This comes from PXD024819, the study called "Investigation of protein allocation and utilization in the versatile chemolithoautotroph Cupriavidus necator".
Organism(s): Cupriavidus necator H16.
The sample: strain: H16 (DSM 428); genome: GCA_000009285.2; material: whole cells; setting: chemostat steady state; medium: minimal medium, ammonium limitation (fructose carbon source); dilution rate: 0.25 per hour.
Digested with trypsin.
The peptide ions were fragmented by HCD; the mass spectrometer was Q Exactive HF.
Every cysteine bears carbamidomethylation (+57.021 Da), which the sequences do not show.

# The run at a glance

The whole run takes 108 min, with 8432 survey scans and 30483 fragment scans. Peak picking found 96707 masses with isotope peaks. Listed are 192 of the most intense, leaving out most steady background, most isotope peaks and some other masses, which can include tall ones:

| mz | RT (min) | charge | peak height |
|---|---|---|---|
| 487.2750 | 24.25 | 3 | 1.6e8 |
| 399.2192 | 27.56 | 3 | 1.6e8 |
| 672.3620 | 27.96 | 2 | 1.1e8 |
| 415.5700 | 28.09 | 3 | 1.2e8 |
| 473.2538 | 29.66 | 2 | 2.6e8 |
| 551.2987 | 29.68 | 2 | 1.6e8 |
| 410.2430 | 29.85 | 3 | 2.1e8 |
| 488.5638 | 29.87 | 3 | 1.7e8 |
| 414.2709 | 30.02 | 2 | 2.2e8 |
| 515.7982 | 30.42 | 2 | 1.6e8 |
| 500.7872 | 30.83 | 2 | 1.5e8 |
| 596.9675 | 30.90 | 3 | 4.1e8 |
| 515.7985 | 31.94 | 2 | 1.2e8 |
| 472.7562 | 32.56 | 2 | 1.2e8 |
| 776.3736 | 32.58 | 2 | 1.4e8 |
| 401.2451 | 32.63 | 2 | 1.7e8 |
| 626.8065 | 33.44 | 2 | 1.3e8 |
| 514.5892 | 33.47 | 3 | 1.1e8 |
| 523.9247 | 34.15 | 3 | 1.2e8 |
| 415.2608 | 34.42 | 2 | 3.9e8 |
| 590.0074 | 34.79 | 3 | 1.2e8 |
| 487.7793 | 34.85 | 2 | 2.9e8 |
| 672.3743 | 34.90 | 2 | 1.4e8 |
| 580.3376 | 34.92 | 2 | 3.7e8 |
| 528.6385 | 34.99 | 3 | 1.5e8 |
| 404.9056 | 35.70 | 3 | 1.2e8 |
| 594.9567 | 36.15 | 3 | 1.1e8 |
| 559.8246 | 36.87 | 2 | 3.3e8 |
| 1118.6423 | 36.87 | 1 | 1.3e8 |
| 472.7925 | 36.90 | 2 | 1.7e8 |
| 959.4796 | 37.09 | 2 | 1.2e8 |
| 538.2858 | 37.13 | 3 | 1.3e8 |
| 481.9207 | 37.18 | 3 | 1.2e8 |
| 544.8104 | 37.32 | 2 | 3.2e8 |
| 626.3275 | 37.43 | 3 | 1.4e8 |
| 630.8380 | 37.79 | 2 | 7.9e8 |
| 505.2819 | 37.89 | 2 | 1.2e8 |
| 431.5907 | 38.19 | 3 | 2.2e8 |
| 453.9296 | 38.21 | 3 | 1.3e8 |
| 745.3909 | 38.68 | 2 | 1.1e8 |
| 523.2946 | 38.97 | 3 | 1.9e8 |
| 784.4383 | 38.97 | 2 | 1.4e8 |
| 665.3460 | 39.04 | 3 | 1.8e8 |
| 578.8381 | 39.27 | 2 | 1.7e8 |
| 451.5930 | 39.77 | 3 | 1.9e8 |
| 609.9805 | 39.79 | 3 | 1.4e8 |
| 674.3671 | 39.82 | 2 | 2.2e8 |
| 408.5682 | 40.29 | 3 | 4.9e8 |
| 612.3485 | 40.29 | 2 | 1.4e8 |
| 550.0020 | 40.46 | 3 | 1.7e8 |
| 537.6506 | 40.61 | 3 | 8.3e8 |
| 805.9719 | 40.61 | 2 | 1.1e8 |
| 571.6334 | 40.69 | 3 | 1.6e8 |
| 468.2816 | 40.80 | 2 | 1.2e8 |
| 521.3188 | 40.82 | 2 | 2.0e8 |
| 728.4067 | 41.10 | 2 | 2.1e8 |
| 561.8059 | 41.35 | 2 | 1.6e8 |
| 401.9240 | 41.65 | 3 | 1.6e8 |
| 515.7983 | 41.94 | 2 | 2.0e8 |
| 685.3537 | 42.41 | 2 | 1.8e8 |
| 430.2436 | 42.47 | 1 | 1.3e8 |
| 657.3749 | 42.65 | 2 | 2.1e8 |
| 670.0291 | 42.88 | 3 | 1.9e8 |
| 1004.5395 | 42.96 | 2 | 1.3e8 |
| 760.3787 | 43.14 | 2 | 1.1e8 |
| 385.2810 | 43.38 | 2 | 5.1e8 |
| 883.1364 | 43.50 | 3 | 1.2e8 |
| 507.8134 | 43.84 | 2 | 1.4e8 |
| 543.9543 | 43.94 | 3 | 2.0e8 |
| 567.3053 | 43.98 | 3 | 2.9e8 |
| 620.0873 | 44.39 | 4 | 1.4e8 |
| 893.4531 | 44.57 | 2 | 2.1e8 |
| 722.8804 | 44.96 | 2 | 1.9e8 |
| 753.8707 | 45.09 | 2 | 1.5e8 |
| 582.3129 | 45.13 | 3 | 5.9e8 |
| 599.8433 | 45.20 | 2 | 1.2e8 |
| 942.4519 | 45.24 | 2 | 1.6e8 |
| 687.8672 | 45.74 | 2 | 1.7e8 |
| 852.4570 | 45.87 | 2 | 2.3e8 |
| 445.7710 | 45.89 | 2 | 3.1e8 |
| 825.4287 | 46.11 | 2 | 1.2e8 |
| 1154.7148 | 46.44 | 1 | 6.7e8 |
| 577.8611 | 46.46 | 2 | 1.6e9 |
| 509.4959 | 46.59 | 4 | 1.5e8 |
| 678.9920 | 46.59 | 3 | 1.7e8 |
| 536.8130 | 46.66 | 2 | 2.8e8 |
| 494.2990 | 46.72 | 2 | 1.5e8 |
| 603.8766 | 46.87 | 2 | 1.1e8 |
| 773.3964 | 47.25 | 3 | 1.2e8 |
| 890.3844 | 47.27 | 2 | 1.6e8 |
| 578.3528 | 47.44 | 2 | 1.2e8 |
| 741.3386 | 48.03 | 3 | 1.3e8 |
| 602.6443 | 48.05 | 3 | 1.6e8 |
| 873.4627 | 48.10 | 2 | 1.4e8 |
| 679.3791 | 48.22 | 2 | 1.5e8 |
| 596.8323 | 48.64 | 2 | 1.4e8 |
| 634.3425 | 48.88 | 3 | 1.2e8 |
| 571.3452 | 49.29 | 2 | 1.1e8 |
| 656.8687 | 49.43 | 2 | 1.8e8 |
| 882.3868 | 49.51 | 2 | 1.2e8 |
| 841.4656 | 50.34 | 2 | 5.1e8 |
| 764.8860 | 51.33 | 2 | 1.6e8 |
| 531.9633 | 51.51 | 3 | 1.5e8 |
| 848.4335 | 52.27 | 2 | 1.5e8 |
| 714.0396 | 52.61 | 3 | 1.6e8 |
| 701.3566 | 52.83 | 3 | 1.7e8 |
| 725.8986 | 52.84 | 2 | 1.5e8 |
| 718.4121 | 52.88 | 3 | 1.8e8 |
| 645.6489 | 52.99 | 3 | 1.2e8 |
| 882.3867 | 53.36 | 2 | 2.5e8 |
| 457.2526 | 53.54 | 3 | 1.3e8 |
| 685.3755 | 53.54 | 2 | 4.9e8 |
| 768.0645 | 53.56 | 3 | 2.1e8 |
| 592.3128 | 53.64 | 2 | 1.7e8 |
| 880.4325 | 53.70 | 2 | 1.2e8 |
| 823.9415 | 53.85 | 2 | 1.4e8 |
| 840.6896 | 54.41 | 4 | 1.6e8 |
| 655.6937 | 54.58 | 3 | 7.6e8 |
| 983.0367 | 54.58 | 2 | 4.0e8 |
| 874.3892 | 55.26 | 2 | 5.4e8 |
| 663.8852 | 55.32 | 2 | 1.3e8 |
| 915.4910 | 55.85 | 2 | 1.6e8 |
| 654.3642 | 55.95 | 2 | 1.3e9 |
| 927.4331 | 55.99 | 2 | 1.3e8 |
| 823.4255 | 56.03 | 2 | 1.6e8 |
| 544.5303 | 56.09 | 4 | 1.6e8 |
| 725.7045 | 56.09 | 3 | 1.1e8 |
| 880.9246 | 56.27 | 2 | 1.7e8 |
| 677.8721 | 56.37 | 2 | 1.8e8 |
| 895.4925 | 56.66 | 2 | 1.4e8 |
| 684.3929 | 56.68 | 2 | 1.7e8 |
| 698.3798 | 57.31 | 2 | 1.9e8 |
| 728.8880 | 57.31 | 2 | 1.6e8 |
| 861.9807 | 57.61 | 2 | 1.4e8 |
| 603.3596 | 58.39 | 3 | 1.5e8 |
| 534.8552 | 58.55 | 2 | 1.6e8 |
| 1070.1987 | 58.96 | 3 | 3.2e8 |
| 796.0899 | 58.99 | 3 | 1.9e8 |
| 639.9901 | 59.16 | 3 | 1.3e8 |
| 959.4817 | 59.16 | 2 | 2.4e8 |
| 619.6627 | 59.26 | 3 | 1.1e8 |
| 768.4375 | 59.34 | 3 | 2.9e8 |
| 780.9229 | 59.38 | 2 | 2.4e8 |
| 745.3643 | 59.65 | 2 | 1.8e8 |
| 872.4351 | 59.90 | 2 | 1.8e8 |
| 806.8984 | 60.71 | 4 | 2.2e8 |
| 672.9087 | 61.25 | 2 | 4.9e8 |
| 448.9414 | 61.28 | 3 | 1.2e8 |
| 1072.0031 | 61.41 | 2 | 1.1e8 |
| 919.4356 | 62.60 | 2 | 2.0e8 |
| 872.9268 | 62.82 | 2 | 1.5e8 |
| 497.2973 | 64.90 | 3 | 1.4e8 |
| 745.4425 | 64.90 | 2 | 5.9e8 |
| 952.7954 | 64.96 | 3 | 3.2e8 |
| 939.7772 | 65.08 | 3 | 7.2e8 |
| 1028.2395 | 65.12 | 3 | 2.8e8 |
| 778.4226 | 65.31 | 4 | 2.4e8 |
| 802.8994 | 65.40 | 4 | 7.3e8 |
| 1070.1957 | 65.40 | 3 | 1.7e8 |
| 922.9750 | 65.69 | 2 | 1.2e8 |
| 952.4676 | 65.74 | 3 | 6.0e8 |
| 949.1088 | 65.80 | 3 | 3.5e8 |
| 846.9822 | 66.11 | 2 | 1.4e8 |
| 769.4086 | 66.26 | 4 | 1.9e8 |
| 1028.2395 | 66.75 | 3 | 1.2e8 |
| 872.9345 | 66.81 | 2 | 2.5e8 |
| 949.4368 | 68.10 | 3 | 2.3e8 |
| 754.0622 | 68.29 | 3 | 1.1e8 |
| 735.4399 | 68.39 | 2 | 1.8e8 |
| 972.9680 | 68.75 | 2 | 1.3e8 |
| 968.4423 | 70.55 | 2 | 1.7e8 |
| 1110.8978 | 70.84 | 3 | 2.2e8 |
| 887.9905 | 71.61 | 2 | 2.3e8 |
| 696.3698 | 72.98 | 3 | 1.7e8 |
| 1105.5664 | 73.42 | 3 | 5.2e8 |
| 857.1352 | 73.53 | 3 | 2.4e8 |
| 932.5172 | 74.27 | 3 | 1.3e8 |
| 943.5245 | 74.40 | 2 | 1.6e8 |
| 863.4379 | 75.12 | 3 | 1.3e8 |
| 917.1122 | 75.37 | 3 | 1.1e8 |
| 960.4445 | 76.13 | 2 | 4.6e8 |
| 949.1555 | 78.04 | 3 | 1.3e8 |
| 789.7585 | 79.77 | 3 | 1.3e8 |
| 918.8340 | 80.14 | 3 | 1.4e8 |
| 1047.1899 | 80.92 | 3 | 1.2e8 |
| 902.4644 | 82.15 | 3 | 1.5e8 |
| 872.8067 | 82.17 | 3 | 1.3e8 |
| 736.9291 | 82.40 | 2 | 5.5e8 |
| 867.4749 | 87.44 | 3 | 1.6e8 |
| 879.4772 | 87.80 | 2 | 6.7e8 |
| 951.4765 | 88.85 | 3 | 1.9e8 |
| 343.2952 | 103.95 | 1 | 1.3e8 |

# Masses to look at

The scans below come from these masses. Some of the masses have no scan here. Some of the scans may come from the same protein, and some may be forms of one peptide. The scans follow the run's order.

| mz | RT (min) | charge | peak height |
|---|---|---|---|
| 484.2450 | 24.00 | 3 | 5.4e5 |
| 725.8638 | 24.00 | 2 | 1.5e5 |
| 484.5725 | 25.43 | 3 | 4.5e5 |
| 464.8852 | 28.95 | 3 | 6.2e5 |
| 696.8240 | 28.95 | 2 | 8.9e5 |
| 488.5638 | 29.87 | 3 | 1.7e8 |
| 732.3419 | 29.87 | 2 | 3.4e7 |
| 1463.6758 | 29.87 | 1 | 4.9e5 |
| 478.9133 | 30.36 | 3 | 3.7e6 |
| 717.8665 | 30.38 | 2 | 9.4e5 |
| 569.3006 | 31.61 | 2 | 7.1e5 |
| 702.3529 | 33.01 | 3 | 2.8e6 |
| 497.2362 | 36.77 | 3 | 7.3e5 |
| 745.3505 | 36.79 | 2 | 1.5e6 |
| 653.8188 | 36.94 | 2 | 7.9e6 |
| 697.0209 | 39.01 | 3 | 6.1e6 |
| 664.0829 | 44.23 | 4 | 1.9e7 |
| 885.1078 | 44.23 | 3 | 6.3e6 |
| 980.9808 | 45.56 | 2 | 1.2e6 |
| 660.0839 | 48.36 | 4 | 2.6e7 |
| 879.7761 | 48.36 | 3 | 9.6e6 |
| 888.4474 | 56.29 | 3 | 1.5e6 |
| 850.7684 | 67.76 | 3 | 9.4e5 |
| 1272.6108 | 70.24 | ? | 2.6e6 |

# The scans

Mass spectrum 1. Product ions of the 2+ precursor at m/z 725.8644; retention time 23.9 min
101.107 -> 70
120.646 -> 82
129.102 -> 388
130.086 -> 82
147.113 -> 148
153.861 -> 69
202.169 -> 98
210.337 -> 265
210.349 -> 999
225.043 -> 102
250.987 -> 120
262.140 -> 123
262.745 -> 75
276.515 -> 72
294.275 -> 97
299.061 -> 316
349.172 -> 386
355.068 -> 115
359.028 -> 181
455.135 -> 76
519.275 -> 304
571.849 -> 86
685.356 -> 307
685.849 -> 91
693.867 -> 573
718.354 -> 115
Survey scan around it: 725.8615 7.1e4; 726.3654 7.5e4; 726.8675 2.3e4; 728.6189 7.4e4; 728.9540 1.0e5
Assignments: {"147.11": "y1 +K", "262.14": "y2 +D", "349.17": "y3 +S", "519.28": "y5 +GI", "129.10": "y1-H2O", "130.09": "y1-NH3", "101.11": "a1", "693.87": "p-CH4SO^2"}
Match: KNEM(ox)SVNIGISDK
Match probability: 90%
Protein: DNA starvation/stationary phase protection protein (H16_A3108, Q0K738)

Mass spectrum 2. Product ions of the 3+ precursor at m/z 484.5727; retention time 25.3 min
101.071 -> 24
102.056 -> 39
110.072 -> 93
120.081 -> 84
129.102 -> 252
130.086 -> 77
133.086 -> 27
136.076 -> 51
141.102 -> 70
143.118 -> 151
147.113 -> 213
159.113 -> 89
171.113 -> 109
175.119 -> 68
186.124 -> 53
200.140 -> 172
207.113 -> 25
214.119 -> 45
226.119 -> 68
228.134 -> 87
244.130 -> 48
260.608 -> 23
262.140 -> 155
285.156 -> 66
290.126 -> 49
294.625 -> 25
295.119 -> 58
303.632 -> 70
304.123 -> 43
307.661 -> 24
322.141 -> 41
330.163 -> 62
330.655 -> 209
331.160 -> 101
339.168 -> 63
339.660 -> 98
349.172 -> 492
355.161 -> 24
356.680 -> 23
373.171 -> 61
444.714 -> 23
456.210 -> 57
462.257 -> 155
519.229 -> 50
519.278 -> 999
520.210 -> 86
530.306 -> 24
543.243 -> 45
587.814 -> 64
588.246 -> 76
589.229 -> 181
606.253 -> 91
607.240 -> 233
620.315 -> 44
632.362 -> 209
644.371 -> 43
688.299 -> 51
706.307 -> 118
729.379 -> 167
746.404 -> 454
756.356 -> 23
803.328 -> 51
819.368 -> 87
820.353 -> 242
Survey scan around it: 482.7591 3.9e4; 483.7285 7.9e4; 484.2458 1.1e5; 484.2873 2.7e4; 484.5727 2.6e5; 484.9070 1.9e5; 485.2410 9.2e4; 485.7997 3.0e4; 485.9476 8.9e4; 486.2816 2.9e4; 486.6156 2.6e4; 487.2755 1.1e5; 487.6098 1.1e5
Relative to scan 1, this peptide measures about 0.98 Da heavier. Recurring here: scan 1's y1, y2, y3 and y5.
Assignments: {"147.11": "y1 +K", "262.14": "y2 +D", "349.17": "y3 +S", "462.26": "y4 +I", "519.28": "y5 +G", "632.36": "y6 +I", "746.40": "y7 +N", "244.13": "b2 +KN(deam)", "373.17": "b3 +E", "520.21": "b4 +M(ox)", "260.61": "b4^2", "607.24": "b5 +S", "304.12": "b5^2", "706.31": "b6 +V", "820.35": "b7 +N", "129.10": "y1-H2O", "130.09": "y1-NH3", "331.16": "y3-H2O", "729.38": "y7-NH3", "226.12": "b2-H2O", "355.16": "b3-H2O", "456.21": "b4-CH4SO", "543.24": "b5-CH4SO", "589.23": "b5-H2O", "295.12": "b5-H2O^2", "688.30": "b6-H2O", "756.36": "b7-CH4SO", "803.33": "b7-NH3", "143.12": "int. IG-CO", "171.11": "int. IG", "186.12": "int. VN-CO", "200.14": "int. NI-CO", "214.12": "int. VN", "228.13": "int. NI", "285.16": "int. NIG", "102.06": "immonium E"}
Match: KN(deam)EM(ox)SVNIGISDK
Match probability: 98%
Protein: DNA starvation/stationary phase protection protein (H16_A3108, Q0K738)

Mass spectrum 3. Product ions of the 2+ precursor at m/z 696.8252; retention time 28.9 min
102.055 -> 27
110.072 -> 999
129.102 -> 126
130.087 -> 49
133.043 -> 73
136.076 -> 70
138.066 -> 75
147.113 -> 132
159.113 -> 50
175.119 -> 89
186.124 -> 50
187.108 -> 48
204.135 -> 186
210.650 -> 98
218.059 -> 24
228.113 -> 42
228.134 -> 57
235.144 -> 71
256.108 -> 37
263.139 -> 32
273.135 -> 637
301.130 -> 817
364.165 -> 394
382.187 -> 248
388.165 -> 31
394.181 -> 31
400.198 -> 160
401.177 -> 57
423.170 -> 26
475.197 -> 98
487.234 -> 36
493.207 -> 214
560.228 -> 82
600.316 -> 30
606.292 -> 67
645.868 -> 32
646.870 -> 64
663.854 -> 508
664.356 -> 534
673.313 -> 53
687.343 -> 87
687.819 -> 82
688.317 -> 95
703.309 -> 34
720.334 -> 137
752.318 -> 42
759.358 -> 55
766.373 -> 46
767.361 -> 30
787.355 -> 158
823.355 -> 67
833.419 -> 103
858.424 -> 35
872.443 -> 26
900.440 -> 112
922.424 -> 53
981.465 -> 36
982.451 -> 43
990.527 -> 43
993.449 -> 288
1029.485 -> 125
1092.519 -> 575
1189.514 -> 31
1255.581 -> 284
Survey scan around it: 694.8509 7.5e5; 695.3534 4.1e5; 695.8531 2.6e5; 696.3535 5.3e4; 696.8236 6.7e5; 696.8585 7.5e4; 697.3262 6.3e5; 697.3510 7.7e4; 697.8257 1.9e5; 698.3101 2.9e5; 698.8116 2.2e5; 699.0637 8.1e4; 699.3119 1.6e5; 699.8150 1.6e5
Assignments: {"147.11": "y1 +K", "204.14": "y2 +G", "364.17": "y3 +C", "493.21": "y4 +E", "606.29": "y5 +I", "720.33": "y6 +N", "833.42": "y7 +L", "993.45": "y8 +C", "1092.52": "y9 +V", "1255.58": "y10 +Y", "301.13": "b2 +HY", "400.20": "b3 +V", "560.23": "b4 +C", "673.31": "b5 +L", "787.36": "b6 +N", "394.18": "b6^2", "900.44": "b7 +I", "1029.49": "b8 +E", "1189.51": "b9 +C", "129.10": "y1-H2O", "130.09": "y1-NH3", "186.12": "y2-H2O", "187.11": "y2-NH3", "475.20": "y4-H2O", "703.31": "y6-NH3", "382.19": "b3-H2O", "273.14": "a2", "759.36": "a6", "872.44": "a7", "687.82": "p-H2O^2", "688.32": "p-NH3^2", "218.06": "int. CG", "228.13": "int. LN", "235.14": "int. YV-CO", "263.14": "int. YV", "388.17": "int. CLN", "423.17": "int. YVC", "487.23": "int. VCLN", "102.06": "immonium E", "110.07": "immonium H", "133.04": "immonium C(cam)", "136.08": "immonium Y"}
Match: HYVCLNIECGK
Match probability: 99%
Protein: Small ribosomal subunit protein bS6 (rpsF, Q0K9E5)

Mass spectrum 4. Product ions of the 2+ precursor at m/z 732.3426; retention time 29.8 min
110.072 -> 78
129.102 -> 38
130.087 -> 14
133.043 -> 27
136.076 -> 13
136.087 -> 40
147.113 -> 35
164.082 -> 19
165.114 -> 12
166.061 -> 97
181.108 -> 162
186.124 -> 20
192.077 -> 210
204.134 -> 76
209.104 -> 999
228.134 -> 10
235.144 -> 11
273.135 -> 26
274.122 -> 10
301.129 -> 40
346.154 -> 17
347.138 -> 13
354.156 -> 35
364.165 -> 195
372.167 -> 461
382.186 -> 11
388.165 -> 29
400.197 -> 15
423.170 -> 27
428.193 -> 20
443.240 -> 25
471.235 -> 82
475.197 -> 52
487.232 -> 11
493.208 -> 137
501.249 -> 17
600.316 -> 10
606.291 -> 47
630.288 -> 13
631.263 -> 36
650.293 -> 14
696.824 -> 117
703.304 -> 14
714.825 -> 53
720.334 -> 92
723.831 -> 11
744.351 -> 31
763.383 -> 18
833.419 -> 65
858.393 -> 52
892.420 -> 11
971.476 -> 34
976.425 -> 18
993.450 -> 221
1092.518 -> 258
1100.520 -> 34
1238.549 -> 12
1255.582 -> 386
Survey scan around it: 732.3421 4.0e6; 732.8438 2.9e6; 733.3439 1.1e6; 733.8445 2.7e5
Relative to scan 3, the neutral mass is about 71.03 Da heavier. Recurring here: that scan's y3, y4, y5, y6, y7, y8, y9 and y10. Moved by the same mass: scan 3's b2 to 372.17 (b3 here), b3 to 471.24 (b4 here), b4 to 631.26 (b5 here), b5 to 744.35 (b6 here), b6 to 858.39 (b7 here).
Assignments: {"147.11": "y1 +K", "204.13": "y2 +G", "364.17": "y3 +C", "493.21": "y4 +E", "606.29": "y5 +I", "720.33": "y6 +N", "833.42": "y7 +L", "993.45": "y8 +C", "1092.52": "y9 +V", "1255.58": "y10 +Y", "696.82": "y11^2 +H", "209.10": "b2 +AH", "372.17": "b3 +Y", "471.24": "b4 +V", "631.26": "b5 +C", "744.35": "b6 +L", "858.39": "b7 +N", "971.48": "b8 +I", "1100.52": "b9 +E", "129.10": "y1-H2O", "130.09": "y1-NH3", "186.12": "y2-H2O", "346.15": "y3-H2O", "347.14": "y3-NH3", "475.20": "y4-H2O", "703.30": "y6-NH3", "976.43": "y8-NH3", "1238.55": "y10-NH3", "354.16": "b3-H2O", "181.11": "a2", "443.24": "a4", "723.83": "p-NH3^2", "228.13": "int. LN", "273.14": "int. HY-CO", "274.12": "int. CL", "301.13": "int. HY", "388.17": "int. CLN", "400.20": "int. HYV", "423.17": "int. YVC", "487.23": "int. VCLN", "501.25": "int. CLNI", "110.07": "immonium H", "133.04": "immonium C(cam)", "136.08": "immonium Y"}
Match: AHYVCLNIECGK
Match probability: 99%
Protein: Small ribosomal subunit protein bS6 (rpsF, Q0K9E5)

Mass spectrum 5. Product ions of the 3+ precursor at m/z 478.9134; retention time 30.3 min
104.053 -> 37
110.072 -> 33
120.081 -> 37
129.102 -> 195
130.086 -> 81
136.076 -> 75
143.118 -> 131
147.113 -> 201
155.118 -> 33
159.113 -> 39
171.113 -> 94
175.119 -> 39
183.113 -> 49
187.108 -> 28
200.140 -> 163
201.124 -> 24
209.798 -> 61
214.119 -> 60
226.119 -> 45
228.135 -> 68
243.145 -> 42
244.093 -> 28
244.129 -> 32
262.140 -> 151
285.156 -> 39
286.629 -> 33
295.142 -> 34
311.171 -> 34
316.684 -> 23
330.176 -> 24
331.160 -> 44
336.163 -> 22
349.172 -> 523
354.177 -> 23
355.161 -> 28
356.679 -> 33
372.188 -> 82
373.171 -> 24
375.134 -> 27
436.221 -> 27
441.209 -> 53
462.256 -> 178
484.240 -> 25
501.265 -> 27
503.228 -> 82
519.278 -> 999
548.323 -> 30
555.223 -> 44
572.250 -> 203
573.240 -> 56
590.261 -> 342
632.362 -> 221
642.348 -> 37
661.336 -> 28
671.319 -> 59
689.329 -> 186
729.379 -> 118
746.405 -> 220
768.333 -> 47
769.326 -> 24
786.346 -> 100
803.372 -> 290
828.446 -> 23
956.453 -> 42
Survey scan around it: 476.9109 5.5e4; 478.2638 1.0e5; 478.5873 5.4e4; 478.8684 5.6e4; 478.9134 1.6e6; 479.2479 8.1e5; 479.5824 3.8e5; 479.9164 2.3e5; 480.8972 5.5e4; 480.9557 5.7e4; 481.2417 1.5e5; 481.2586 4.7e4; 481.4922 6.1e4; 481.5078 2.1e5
Relative to scan 1, the neutral mass is about 16.00 Da lighter. Shared peaks include that scan's y1, y2, y3 and y5.
Assignments: {"147.11": "y1 +K", "262.14": "y2 +D", "349.17": "y3 +S", "462.26": "y4 +I", "519.28": "y5 +G", "632.36": "y6 +I", "316.68": "y6^2", "746.41": "y7 +N", "243.15": "b2 +KN", "372.19": "b3 +E", "503.23": "b4 +M", "590.26": "b5 +S", "689.33": "b6 +V", "803.37": "b7 +N", "129.10": "y1-H2O", "130.09": "y1-NH3", "244.13": "y2-H2O", "331.16": "y3-H2O", "501.27": "y5-H2O", "729.38": "y7-NH3", "828.45": "y8-NH3", "226.12": "b2-NH3", "354.18": "b3-H2O", "355.16": "b3-NH3", "572.25": "b5-H2O", "573.24": "b5-NH3", "286.63": "b5-H2O^2", "671.32": "b6-H2O", "336.16": "b6-H2O^2", "786.35": "b7-NH3", "956.45": "b9-NH3", "661.34": "a6", "143.12": "int. IG-CO", "159.11": "int. SV-CO", "171.11": "int. IG", "183.11": "int. IS-H2O", "187.11": "int. SV", "200.14": "int. NI-CO", "201.12": "int. IS", "214.12": "int. VN", "228.14": "int. NI", "244.09": "int. NE", "285.16": "int. NIG", "373.17": "int. GISD", "375.13": "int. NEM", "104.05": "immonium M"}
Match: KNEMSVNIGISDK
Match probability: 99%
Protein: DNA starvation/stationary phase protection protein (H16_A3108, Q0K738)

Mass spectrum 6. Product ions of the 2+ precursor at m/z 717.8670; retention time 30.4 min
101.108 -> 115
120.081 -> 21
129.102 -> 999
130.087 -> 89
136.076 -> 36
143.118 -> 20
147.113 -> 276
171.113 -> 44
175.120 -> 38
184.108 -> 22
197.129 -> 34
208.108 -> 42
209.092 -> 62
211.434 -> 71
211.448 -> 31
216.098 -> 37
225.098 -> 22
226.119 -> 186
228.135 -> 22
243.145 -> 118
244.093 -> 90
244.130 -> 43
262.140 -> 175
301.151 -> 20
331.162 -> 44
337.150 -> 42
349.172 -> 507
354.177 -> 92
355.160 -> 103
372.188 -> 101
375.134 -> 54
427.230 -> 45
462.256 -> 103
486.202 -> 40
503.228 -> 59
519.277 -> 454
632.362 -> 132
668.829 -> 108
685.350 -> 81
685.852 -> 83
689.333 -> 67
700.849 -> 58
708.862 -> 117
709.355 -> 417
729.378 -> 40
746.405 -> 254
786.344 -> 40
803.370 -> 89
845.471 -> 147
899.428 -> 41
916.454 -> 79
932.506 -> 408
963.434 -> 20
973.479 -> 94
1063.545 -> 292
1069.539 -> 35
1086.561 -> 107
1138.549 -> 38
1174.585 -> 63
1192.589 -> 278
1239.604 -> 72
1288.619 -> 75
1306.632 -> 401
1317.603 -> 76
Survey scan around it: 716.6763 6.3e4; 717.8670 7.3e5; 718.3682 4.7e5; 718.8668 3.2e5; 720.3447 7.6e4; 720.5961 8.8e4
Same neutral mass as scan 5, at another charge and at about the same time. Shared peaks include that scan's b7, y1, y2, y3, y4, y5, y6 and y7.
Assignments: {"147.11": "y1 +K", "262.14": "y2 +D", "349.17": "y3 +S", "462.26": "y4 +I", "519.28": "y5 +G", "632.36": "y6 +I", "746.41": "y7 +N", "845.47": "y8 +V", "932.51": "y9 +S", "1063.55": "y10 +M", "1192.59": "y11 +E", "1306.63": "y12 +N", "243.15": "b2 +KN", "372.19": "b3 +E", "503.23": "b4 +M", "689.33": "b6 +SV", "803.37": "b7 +N", "916.45": "b8 +I", "973.48": "b9 +G", "1086.56": "b10 +I", "1288.62": "b12 +SD", "129.10": "y1-H2O", "130.09": "y1-NH3", "244.13": "y2-H2O", "331.16": "y3-H2O", "729.38": "y7-NH3", "1174.59": "y11-H2O", "226.12": "b2-NH3", "354.18": "b3-H2O", "355.16": "b3-NH3", "486.20": "b4-NH3", "786.34": "b7-NH3", "899.43": "b8-NH3", "1069.54": "b10-NH3", "101.11": "a1", "708.86": "p-H2O^2", "709.36": "p-NH3^2", "143.12": "int. IG-CO", "171.11": "int. IG", "216.10": "int. NE-CO", "228.14": "int. NI", "244.09": "int. NE", "301.15": "int. SVN", "375.13": "int. NEM"}
Match: KNEMSVNIGISDK
Match probability: 99%
Protein: DNA starvation/stationary phase protection protein (H16_A3108, Q0K738)

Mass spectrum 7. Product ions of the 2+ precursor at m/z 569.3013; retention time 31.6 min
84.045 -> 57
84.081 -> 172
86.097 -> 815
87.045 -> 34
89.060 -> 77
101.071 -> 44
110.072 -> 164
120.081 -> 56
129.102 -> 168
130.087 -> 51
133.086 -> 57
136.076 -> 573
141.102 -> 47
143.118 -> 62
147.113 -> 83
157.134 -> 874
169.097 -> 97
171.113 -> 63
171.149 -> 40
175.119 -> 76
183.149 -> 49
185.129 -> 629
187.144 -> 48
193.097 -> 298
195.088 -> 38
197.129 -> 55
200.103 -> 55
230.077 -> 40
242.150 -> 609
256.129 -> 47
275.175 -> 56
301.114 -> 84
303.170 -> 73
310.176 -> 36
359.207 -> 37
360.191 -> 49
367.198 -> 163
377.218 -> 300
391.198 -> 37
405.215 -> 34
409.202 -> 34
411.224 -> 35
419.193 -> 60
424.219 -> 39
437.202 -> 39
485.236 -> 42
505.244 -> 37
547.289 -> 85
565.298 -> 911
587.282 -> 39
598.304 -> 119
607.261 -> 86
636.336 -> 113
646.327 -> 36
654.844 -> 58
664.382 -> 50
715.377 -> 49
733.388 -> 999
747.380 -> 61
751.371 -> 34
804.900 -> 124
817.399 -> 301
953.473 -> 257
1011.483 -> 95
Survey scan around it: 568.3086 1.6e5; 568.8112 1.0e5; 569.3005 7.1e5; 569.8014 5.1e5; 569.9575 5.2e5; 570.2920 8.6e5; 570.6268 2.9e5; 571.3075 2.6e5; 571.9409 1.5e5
Assignments: {"147.11": "y1 +K", "310.18": "y2 +Y", "411.22": "y3 +T", "565.30": "y5 +PG", "636.34": "y6 +A", "733.39": "y7 +P", "367.20": "y7^2", "953.47": "y9 +GY", "185.13": "b2 +AL", "242.15": "b3 +G", "405.22": "b4 +Y", "129.10": "y1-H2O", "130.09": "y1-NH3", "547.29": "y5-H2O", "715.38": "y7-H2O", "157.13": "a2", "377.22": "a4", "141.10": "int. PA-CO", "143.12": "int. LG-CO", "169.10": "int. PA", "171.11": "int. LG", "256.13": "int. PGT", "419.19": "int. PGTY", "424.22": "int. PAPGT", "587.28": "int. PAPGTY", "84.08": "immonium K-NH3", "86.10": "immonium L/I", "136.08": "immonium Y"}
Match: ALGYPAPGTYK
Match probability: 99%
Protein: DNA starvation/stationary phase protection protein (H16_A3108, Q0K738)

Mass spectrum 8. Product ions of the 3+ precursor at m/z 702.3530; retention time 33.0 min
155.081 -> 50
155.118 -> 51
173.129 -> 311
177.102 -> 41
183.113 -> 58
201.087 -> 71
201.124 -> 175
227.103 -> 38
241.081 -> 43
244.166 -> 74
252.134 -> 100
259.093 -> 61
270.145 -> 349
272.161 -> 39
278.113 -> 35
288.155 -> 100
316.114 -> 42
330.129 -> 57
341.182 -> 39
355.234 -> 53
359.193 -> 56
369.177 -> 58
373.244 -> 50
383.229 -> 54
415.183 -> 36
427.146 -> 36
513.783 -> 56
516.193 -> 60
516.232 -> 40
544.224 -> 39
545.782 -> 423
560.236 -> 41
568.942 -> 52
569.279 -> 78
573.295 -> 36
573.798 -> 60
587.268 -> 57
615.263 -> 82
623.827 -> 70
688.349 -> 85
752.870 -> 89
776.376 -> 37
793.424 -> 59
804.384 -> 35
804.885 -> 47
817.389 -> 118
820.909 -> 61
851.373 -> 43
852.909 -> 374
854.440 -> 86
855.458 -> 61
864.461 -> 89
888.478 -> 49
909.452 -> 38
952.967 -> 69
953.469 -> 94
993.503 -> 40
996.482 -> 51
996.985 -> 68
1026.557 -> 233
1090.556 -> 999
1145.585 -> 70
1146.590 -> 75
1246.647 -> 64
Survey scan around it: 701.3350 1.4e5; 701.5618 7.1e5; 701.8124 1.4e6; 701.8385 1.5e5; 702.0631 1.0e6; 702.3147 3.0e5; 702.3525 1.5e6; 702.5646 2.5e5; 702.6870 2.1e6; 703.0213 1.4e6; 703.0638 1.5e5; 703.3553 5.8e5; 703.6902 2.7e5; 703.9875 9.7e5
Assignments: {"793.42": "y6", "864.46": "y7 +A", "993.50": "y8 +E", "1090.56": "y9 +P", "545.78": "y9^2", "1246.65": "y11 +GV", "623.83": "y11^2", "688.35": "y12^2 +E", "752.87": "y13^2 +E", "817.39": "y14^2 +E", "852.91": "y15^2 +A", "909.45": "y16^2 +I", "952.97": "y17^2 +S", "996.48": "y18^2 +S", "201.12": "b2 +LS", "288.16": "b3 +S", "1026.56": "y9-CH4SO", "513.78": "y9-CH4SO^2", "820.91": "y15-CH4SO^2", "183.11": "b2-H2O", "270.15": "b3-H2O", "383.23": "b4-H2O", "173.13": "a2", "201.09": "int. AE", "227.10": "int. PE", "241.08": "int. EE-H2O", "259.09": "int. EE", "272.16": "int. SIA", "316.11": "int. EEG", "330.13": "int. AEE", "359.19": "int. SSIA", "415.18": "int. EEGV", "953.47": "y17^2 M+1", "996.99": "y18^2 M+1"}
Match: LSSIAEEEGVPEATEM(ox)IRK
Match probability: 99%
Protein: DNA starvation/stationary phase protection protein (H16_A3108, Q0K738)

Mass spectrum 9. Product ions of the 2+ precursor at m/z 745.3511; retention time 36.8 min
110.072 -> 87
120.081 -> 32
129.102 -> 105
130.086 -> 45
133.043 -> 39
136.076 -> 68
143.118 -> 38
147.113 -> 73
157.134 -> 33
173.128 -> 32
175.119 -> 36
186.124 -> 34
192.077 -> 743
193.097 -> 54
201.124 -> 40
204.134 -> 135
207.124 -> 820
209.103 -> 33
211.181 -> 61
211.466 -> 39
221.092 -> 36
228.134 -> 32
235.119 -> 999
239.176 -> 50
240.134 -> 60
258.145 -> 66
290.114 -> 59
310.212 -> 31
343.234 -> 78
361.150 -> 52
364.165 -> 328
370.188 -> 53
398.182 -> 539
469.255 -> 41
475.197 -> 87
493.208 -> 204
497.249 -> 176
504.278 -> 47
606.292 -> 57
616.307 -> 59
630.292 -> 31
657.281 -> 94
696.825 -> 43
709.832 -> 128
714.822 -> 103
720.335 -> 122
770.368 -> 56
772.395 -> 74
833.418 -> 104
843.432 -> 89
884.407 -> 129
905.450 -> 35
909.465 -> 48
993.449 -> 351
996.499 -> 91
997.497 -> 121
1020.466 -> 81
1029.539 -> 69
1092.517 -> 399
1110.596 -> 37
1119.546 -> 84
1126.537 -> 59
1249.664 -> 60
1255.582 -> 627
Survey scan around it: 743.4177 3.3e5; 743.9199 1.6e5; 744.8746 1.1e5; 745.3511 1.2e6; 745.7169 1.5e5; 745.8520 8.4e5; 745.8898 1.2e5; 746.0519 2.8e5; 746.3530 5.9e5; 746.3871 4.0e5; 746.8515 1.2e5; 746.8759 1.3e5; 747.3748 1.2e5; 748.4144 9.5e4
Compared with scan 4, the neutral mass is about 26.02 Da heavier. The peaks in common include scan 4's y4, y5, y6, y7, y8, y9, y10 and y11^2. Moved by the same mass: scan 4's b2 to 235.12, b3 to 398.18, b4 to 497.25, b5 to 657.28, b6 to 770.37.
Assignments: {"147.11": "y1 +K", "204.13": "y2 +G", "364.17": "y3 +C", "493.21": "y4 +E", "606.29": "y5 +I", "720.34": "y6 +N", "833.42": "y7 +L", "993.45": "y8 +C", "1092.52": "y9 +V", "1255.58": "y10 +Y", "696.83": "y11^2 +H", "235.12": "b2 +(+26)-AH", "398.18": "b3 +Y", "497.25": "b4 +V", "657.28": "b5 +C", "770.37": "b6 +L", "884.41": "b7 +N", "997.50": "b8 +I", "1126.54": "b9 +E", "129.10": "y1-H2O", "130.09": "y1-NH3", "186.12": "y2-H2O", "475.20": "y4-H2O", "207.12": "a2", "370.19": "a3", "469.26": "a4", "228.13": "int. LN", "110.07": "immonium H", "133.04": "immonium C(cam)", "136.08": "immonium Y"}
Match: (+26)-AHYVCLNIECGK
Match probability: 85%
Alternatives: none of these (15%)
Protein: Small ribosomal subunit protein bS6 (rpsF, Q0K9E5)

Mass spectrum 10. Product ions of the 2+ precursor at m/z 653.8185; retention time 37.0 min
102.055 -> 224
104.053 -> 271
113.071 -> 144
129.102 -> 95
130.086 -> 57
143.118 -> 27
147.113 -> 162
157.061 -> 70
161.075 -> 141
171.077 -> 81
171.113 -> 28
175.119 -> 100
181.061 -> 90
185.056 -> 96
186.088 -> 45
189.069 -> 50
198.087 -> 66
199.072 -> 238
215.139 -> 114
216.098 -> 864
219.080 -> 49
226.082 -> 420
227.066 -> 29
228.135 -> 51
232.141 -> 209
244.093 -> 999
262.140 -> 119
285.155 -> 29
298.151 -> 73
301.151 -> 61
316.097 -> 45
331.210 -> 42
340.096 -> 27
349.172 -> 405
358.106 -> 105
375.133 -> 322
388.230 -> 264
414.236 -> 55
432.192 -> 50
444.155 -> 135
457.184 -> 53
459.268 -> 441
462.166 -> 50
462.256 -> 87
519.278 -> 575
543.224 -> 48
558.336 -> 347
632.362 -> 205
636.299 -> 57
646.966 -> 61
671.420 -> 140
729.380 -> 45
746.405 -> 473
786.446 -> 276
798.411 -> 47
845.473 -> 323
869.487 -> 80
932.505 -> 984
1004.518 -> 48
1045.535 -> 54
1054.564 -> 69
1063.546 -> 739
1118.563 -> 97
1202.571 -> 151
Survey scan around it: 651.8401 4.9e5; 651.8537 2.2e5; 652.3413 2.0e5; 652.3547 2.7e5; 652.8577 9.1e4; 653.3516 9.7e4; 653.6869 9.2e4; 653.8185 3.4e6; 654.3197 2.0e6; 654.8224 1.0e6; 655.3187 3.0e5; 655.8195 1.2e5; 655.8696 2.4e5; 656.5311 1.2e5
Relative to scan 5, this peptide measures about 128.10 Da lighter. Recurring here: that scan's y1, y2, y3, y4, y5, y6 and y7. Shifted by that mass: scan 5's b3 to 244.09 (b2 here), b4 to 375.13 (b3 here), b5 to 462.17 (b4 here).
Assignments: {"147.11": "y1 +K", "262.14": "y2 +D", "349.17": "y3 +S", "462.26": "y4 +I", "519.28": "y5 +G", "632.36": "y6 +I", "746.41": "y7 +N", "845.47": "y8 +V", "932.51": "y9 +S", "1063.55": "y10 +M", "244.09": "b2 +NE", "375.13": "b3 +M", "462.17": "b4 +S", "129.10": "y1-H2O", "130.09": "y1-NH3", "729.38": "y7-NH3", "414.24": "y8-H2O^2", "1045.54": "y10-H2O", "226.08": "b2-H2O", "227.07": "b2-NH3", "358.11": "b3-NH3", "444.16": "b4-H2O", "543.22": "b5-H2O", "216.10": "a2", "143.12": "int. IG-CO", "171.11": "int. IG", "219.08": "int. MS", "228.14": "int. NI", "285.16": "int. NIG", "301.15": "int. SVN", "432.19": "int. MSVN", "102.06": "immonium E", "104.05": "immonium M"}
Match: NEMSVNIGISDK
Match probability: 99%
Protein: DNA starvation/stationary phase protection protein (H16_A3108, Q0K738)
Likely interfering peptide: GMGGAM(ox)DLVAGVGR, charge 2, m/z 653.82; its peaks: y1 175.12, b2 189.07, y2 232.14, y3 331.21, y4 388.23, y5 459.27, y6 558.34, y7 671.42, y8 786.45, y10 1004.52, y12 1118.56

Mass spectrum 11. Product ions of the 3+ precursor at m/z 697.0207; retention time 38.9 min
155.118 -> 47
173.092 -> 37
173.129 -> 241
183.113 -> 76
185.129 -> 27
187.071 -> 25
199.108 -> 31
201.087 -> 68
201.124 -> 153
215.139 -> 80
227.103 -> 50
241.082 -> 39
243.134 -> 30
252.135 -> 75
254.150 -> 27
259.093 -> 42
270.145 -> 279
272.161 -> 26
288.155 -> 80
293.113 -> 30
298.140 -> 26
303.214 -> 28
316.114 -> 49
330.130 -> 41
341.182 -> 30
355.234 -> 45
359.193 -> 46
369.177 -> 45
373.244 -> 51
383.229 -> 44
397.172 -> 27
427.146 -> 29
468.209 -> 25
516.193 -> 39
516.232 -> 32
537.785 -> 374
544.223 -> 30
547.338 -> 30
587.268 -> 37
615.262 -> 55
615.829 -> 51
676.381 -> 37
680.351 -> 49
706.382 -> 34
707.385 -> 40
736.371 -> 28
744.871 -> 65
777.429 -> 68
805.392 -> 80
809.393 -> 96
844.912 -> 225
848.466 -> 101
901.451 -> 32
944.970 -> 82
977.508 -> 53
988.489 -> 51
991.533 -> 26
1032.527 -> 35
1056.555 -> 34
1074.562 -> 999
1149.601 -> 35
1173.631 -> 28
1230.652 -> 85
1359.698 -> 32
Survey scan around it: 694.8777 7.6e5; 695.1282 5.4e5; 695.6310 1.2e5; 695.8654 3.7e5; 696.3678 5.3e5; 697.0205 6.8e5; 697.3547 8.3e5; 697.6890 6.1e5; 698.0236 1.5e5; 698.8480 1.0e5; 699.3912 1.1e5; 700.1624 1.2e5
Relative to scan 8, this peptide measures about 16.00 Da lighter. Shared peaks include scan 8's b2 and b3. Shifted by that mass, divided by the ion's charge: scan 8's y6 to 777.43, y7 to 848.47, y8 to 977.51, y9 to 1074.56, y9^2 to 537.79.
Assignments: {"303.21": "y2 +RK", "547.34": "y4 +MI", "676.38": "y5 +E", "777.43": "y6 +T", "848.47": "y7 +A", "977.51": "y8 +E", "1074.56": "y9 +P", "537.79": "y9^2", "1173.63": "y10 +V", "1230.65": "y11 +G", "615.83": "y11^2", "1359.70": "y12 +E", "680.35": "y12^2", "744.87": "y13^2 +E", "809.39": "y14^2 +E", "844.91": "y15^2 +A", "901.45": "y16^2 +I", "944.97": "y17^2 +S", "988.49": "y18^2 +S", "201.12": "b2 +LS", "288.16": "b3 +S", "1056.56": "y9-H2O", "183.11": "b2-H2O", "270.15": "b3-H2O", "383.23": "b4-H2O", "173.13": "a2", "173.09": "int. AT", "185.13": "int. IA", "187.07": "int. EG", "199.11": "int. PE-CO", "201.09": "int. AE", "227.10": "int. PE", "241.08": "int. EE-H2O", "254.15": "int. GVP", "259.09": "int. EE", "272.16": "int. SIA", "298.14": "int. PEA", "316.11": "int. EEG", "330.13": "int. AEE", "359.19": "int. SSIA"}
Match: LSSIAEEEGVPEATEMIRK
Match probability: 99%
Protein: DNA starvation/stationary phase protection protein (H16_A3108, Q0K738)

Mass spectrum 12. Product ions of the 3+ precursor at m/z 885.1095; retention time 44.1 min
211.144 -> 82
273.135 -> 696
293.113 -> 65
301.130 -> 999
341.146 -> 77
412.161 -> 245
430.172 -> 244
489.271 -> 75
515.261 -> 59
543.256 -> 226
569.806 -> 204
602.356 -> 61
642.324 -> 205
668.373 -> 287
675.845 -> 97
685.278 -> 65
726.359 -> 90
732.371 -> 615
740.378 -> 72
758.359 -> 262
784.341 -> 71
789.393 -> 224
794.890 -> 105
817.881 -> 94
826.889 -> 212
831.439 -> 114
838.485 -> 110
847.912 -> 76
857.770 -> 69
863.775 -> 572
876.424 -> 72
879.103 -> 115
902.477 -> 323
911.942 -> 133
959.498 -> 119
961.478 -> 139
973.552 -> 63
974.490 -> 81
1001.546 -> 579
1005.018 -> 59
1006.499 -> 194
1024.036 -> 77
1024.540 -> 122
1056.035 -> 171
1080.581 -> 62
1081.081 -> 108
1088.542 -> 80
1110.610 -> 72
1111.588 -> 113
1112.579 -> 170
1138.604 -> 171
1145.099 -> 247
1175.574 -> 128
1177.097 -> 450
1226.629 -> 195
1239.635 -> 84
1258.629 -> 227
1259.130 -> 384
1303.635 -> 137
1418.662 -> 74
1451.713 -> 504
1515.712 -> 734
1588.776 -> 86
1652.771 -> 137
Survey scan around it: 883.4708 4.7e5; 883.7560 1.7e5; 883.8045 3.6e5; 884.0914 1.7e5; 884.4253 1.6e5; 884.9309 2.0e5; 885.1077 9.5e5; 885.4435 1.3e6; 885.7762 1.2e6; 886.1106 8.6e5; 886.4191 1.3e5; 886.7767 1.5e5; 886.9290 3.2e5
Assignments: {"732.37": "y6", "831.44": "y7 +V", "959.50": "y8 +Q", "1088.54": "y9 +E", "1175.57": "y10 +S", "1303.64": "y11 +Q", "1418.66": "y12 +D", "1515.71": "y13 +P", "758.36": "y13^2", "1652.77": "y14 +H", "826.89": "y14^2", "876.42": "y15^2 +V", "1006.50": "y17^2 +FI", "1056.04": "y18^2 +V", "1112.58": "y19^2 +I", "1177.10": "y20^2 +E", "1258.63": "y21^2 +Y", "301.13": "b2 +HY", "430.17": "b3 +E", "543.26": "b4 +I", "642.32": "b5 +V", "789.39": "b6 +F", "902.48": "b7 +I", "1001.55": "b8 +V", "1138.60": "b9 +H", "569.81": "b9^2", "675.85": "b11^2 +PD", "847.91": "b14^2 +QSE", "911.94": "b15^2 +Q", "961.48": "b16^2 +V", "668.37": "y6-CH4SO", "1024.54": "y9-CH4SO", "1239.64": "y11-CH4SO", "1451.71": "y13-CH4SO", "726.36": "y13-CH4SO^2", "1588.78": "y14-CH4SO", "794.89": "y14-CH4SO^2", "817.88": "y14-H2O^2", "1024.04": "y18-CH4SO^2", "1080.58": "y19-CH4SO^2", "1145.10": "y20-CH4SO^2", "1226.63": "y21-CH4SO^2", "412.16": "b3-H2O", "273.14": "a2", "515.26": "a4", "973.55": "a8", "1110.61": "a9", "863.78": "p-CH4SO^3", "879.10": "p-H2O^3", "293.11": "int. YE", "341.15": "int. PDQ", "489.27": "int. EIVF", "685.28": "int. PDQSEQ", "1081.08": "y19-CH4SO^2 M+1", "1259.13": "y21^2 M+1"}
Match: HYEIVFIVHPDQSEQVPAM(ox)IER
Match probability: 99%
Protein: Small ribosomal subunit protein bS6 (rpsF, Q0K9E5)

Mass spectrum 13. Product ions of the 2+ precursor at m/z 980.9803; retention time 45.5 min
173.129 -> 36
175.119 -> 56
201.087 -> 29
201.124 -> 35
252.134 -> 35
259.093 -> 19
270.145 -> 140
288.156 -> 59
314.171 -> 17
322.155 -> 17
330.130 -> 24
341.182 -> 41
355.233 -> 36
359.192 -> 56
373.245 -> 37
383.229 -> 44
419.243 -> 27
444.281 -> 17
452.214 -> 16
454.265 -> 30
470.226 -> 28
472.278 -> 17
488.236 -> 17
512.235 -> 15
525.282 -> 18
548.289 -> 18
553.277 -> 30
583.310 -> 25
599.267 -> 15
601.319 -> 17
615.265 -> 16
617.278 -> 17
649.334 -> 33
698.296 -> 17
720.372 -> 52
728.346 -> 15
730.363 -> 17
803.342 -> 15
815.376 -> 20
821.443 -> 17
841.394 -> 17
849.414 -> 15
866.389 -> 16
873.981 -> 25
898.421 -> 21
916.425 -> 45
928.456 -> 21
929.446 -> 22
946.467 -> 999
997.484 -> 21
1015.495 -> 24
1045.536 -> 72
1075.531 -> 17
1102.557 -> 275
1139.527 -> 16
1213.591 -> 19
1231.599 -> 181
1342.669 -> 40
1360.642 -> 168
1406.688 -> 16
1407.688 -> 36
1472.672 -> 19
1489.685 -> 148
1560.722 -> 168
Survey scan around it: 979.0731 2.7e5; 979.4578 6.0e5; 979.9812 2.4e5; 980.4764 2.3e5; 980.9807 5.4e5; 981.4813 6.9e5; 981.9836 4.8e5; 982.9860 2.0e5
Relative to scan 11, the neutral mass is about 128.09 Da lighter. The peaks in common include that scan's b2 and b3. Moved by the same mass: scan 11's y2 to 175.12 (y1 here), y4 to 419.24 (y3 here), y5 to 548.29 (y4 here), y6 to 649.33 (y5 here), y7 to 720.37 (y6 here).
Assignments: {"175.12": "y1 +R", "419.24": "y3 +MI", "548.29": "y4 +E", "649.33": "y5 +T", "720.37": "y6 +A", "849.41": "y7 +E", "946.47": "y8 +P", "1045.54": "y9 +V", "1102.56": "y10 +G", "1231.60": "y11 +E", "1360.64": "y12 +E", "1489.69": "y13 +E", "1560.72": "y14 +A", "201.12": "b2 +LS", "288.16": "b3 +S", "472.28": "b5 +IA", "601.32": "b6 +E", "730.36": "b7 +E", "916.43": "b9 +EG", "1015.50": "b10 +V", "928.46": "y8-H2O", "929.45": "y8-NH3", "1213.59": "y11-H2O", "270.15": "b3-H2O", "383.23": "b4-H2O", "454.27": "b5-H2O", "583.31": "b6-H2O", "841.39": "b8-H2O", "898.42": "b9-H2O", "997.48": "b10-H2O", "173.13": "a2", "444.28": "a5", "201.09": "int. AE", "259.09": "int. EE", "314.17": "int. IAE", "330.13": "int. AEE", "359.19": "int. SSIA"}
Match: LSSIAEEEGVPEATEMIR
Match probability: 99%
Protein: DNA starvation/stationary phase protection protein (H16_A3108, Q0K738)

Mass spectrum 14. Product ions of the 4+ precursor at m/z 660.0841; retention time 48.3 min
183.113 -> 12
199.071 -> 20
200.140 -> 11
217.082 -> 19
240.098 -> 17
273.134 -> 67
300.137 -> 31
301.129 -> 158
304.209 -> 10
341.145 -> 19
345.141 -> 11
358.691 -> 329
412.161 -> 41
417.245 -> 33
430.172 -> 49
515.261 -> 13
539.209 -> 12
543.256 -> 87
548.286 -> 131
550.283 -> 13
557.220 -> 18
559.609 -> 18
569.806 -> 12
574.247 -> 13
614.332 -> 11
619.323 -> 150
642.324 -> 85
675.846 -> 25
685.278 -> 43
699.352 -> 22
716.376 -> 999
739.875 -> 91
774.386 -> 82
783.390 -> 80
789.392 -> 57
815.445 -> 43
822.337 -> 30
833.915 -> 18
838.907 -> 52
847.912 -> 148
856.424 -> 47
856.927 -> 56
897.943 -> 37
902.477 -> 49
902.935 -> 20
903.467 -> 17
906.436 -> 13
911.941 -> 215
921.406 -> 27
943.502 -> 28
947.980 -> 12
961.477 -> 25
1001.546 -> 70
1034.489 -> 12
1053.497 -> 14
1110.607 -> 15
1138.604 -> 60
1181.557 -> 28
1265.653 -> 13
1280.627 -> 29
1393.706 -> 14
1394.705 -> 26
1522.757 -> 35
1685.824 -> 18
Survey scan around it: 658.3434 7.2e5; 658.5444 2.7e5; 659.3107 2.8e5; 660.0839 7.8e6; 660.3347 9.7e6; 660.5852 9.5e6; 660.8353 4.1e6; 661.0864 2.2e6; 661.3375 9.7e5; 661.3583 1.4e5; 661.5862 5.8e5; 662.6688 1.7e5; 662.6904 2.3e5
Compared with scan 12, the neutral mass is about 16.00 Da lighter. Recurring here: scan 12's b7, b8, b9, b9^2, b11^2, b14^2, b15^2 and b16^2. Moved by the same mass: that scan's y6 to 716.38, y7 to 815.45, y8 to 943.50.
Assignments: {"417.25": "y3 +IER", "548.29": "y4 +M", "619.32": "y5 +A", "716.38": "y6 +P", "358.69": "y6^2", "815.45": "y7 +V", "943.50": "y8 +Q", "301.13": "b2 +HY", "430.17": "b3 +E", "543.26": "b4 +I", "642.32": "b5 +V", "789.39": "b6 +F", "902.48": "b7 +I", "1001.55": "b8 +V", "1138.60": "b9 +H", "569.81": "b9^2", "675.85": "b11^2 +PD", "739.88": "b12^2 +Q", "783.39": "b13^2 +S", "847.91": "b14^2 +E", "911.94": "b15^2 +Q", "961.48": "b16^2 +V", "699.35": "y6-NH3", "412.16": "b3-H2O", "774.39": "b13-H2O^2", "838.91": "b14-H2O^2", "902.94": "b15-H2O^2", "273.13": "a2", "515.26": "a4", "614.33": "a5", "1110.61": "a9", "199.07": "int. SE-H2O", "217.08": "int. SE", "300.14": "int. PAM", "341.15": "int. PDQ", "345.14": "int. QSE", "557.22": "int. PDQSE", "685.28": "int. PDQSEQ"}
Match: HYEIVFIVHPDQSEQVPAMIER
Match probability: 99%
Protein: Small ribosomal subunit protein bS6 (rpsF, Q0K9E5)

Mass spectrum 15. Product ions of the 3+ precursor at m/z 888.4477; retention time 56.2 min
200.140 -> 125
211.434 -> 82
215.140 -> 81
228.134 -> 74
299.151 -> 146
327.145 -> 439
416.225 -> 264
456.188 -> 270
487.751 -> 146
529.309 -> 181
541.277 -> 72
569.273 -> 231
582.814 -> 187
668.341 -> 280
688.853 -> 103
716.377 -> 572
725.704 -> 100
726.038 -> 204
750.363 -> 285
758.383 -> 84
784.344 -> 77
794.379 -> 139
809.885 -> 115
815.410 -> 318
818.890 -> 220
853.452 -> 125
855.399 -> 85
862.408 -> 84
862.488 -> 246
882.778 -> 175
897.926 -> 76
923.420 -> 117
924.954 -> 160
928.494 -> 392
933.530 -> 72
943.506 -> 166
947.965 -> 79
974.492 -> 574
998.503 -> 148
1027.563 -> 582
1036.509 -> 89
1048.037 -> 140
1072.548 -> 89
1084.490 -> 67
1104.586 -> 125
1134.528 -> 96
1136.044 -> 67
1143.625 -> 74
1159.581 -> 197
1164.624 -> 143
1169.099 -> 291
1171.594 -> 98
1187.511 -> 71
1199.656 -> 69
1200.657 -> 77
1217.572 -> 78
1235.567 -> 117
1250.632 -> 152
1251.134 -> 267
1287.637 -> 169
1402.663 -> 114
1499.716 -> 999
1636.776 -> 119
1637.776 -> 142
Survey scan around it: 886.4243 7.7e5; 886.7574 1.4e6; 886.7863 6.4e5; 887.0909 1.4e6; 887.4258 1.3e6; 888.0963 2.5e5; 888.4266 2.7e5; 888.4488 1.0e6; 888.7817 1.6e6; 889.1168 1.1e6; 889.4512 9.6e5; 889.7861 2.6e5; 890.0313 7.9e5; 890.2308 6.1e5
Relative to scan 14, the neutral mass is about 26.01 Da heavier. The peaks in common include scan 14's y6 and y8. Moved by the same mass: scan 14's b2 to 327.15, b3 to 456.19, b4 to 569.27, b5 to 668.34, b6 to 815.41.
Assignments: {"716.38": "y6", "943.51": "y8 +QV", "1072.55": "y9 +E", "1159.58": "y10 +S", "1287.64": "y11 +Q", "1402.66": "y12 +D", "1499.72": "y13 +P", "750.36": "y13^2", "1636.78": "y14 +H", "818.89": "y14^2", "998.50": "y17^2 +FIV", "1048.04": "y18^2 +V", "1104.59": "y19^2 +I", "1169.10": "y20^2 +E", "1250.63": "y21^2 +Y", "327.15": "b2 +(+26)-HY", "456.19": "b3 +E", "569.27": "b4 +I", "668.34": "b5 +V", "815.41": "b6 +F", "928.49": "b7 +I", "1027.56": "b8 +V", "1164.62": "b9 +H", "582.81": "b9^2", "688.85": "b11^2 +PD", "924.95": "b15^2", "974.49": "b16^2 +V", "809.89": "y14-H2O^2", "1171.59": "b20-H2O^2", "299.15": "a2", "541.28": "a4", "882.78": "p-NH3^3", "200.14": "int. QV-CO", "228.13": "int. QV", "1251.13": "y21^2 M+1", "1637.78": "y14 M+1"}
Match: (+26)-HYEIVFIVHPDQSEQVPAMIER
Match probability: 70%
Alternatives: none of these (30%)
Protein: Small ribosomal subunit protein bS6 (rpsF, Q0K9E5), if the peptide is right

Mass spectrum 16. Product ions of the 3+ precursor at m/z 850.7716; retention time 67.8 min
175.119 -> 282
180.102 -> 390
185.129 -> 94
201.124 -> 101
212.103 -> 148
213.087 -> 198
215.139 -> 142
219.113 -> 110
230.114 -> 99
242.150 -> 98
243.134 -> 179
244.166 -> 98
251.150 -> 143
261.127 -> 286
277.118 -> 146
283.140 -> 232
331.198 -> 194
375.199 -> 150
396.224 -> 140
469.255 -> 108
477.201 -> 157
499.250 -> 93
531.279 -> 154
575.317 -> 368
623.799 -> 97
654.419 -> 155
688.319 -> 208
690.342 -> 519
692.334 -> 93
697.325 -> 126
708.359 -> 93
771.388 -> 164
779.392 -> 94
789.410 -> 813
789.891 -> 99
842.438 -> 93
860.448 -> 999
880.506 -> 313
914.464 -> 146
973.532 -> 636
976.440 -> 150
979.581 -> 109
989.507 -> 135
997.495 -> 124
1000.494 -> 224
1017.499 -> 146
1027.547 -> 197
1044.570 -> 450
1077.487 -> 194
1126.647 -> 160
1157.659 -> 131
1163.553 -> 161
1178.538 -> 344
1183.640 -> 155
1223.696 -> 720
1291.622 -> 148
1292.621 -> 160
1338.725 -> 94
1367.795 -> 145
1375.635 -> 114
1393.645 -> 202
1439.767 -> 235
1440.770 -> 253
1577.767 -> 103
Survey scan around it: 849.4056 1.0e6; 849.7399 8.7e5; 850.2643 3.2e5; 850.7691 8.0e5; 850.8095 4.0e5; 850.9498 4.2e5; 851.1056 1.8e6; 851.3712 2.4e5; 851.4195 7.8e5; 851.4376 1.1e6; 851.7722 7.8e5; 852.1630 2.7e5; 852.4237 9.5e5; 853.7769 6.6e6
Assignments: {"175.12": "y1 +R", "375.20": "y3 +AE", "575.32": "y5 +SI", "690.34": "y6 +D", "789.41": "y7 +V", "860.45": "y8 +A", "973.53": "y9 +L", "1044.57": "y10 +A", "1157.66": "y11 +L", "251.15": "b2 +LH", "771.39": "b6", "1000.49": "b8 +TQ", "1163.55": "b9 +Y", "1393.65": "b11 +TE", "697.33": "b11^2", "1577.77": "b13 +LA", "842.44": "y8-H2O", "1027.55": "y10-NH3", "623.80": "b10-H2O^2", "1375.64": "b11-H2O", "688.32": "b11-H2O^2", "185.13": "int. LA", "201.12": "int. SI", "212.10": "int. TQ-H2O", "215.14": "int. EL-CO", "230.11": "int. TQ", "243.13": "int. EL", "277.12": "int. FE"}
Match: LHLMFETQYTELALAVDSIAER
Match probability: 99%
Protein: DNA starvation/stationary phase protection protein (H16_A3108, Q0K738)

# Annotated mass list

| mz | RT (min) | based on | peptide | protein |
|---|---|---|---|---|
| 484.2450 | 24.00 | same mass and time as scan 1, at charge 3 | KNEM(ox)SVNIGISDK | DNA starvation/stationary phase protection protein (Q0K738) |
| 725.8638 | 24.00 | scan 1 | KNEM(ox)SVNIGISDK | DNA starvation/stationary phase protection protein (Q0K738) |
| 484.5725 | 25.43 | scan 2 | KN(deam)EM(ox)SVNIGISDK | DNA starvation/stationary phase protection protein (Q0K738) |
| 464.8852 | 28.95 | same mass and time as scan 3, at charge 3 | HYVCLNIECGK | rpsF |
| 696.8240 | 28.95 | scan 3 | HYVCLNIECGK | rpsF |
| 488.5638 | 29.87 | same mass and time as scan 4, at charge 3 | AHYVCLNIECGK | rpsF |
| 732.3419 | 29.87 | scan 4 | AHYVCLNIECGK | rpsF |
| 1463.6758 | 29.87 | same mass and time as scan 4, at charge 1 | AHYVCLNIECGK | rpsF |
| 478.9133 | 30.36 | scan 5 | KNEMSVNIGISDK | DNA starvation/stationary phase protection protein (Q0K738) |
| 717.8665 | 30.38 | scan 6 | KNEMSVNIGISDK | DNA starvation/stationary phase protection protein (Q0K738) |
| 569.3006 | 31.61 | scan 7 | ALGYPAPGTYK | DNA starvation/stationary phase protection protein (Q0K738) |
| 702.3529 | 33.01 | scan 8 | LSSIAEEEGVPEATEM(ox)IRK | DNA starvation/stationary phase protection protein (Q0K738) |
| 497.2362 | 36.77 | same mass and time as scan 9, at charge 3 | (+26)-AHYVCLNIECGK | rpsF |
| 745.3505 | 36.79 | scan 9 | (+26)-AHYVCLNIECGK | rpsF |
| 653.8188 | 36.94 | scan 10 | NEMSVNIGISDK | DNA starvation/stationary phase protection protein (Q0K738) |
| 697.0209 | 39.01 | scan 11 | LSSIAEEEGVPEATEMIRK | DNA starvation/stationary phase protection protein (Q0K738) |
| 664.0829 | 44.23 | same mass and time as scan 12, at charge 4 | HYEIVFIVHPDQSEQVPAM(ox)IER | rpsF |
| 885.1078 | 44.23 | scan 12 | HYEIVFIVHPDQSEQVPAM(ox)IER | rpsF |
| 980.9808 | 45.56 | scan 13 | LSSIAEEEGVPEATEMIR | DNA starvation/stationary phase protection protein (Q0K738) |
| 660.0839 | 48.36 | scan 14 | HYEIVFIVHPDQSEQVPAMIER | rpsF |
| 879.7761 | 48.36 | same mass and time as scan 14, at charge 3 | HYEIVFIVHPDQSEQVPAMIER | rpsF |
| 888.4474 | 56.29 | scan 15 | (+26)-HYEIVFIVHPDQSEQVPAMIER (uncertain) | rpsF, if the peptide is right |
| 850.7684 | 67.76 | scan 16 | LHLMFETQYTELALAVDSIAER | DNA starvation/stationary phase protection protein (Q0K738) |
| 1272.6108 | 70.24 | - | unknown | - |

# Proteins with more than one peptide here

- Scans 1, 2, 5, 6, 7, 8, 10, 11, 13 and 16: 6 peptides of DNA starvation/stationary phase protection protein (H16_A3108, Q0K738). These scans cover residues 4-16, 54-75, 78-88 and 93-111 of its 161 residues.
- Scans 3, 4, 9, 12 and 14: 3 peptides of Small ribosomal subunit protein bS6 (rpsF, Q0K9E5). These scans cover residues 3-24 and 57-68 of its 124 residues. Scan 15 may belong here too.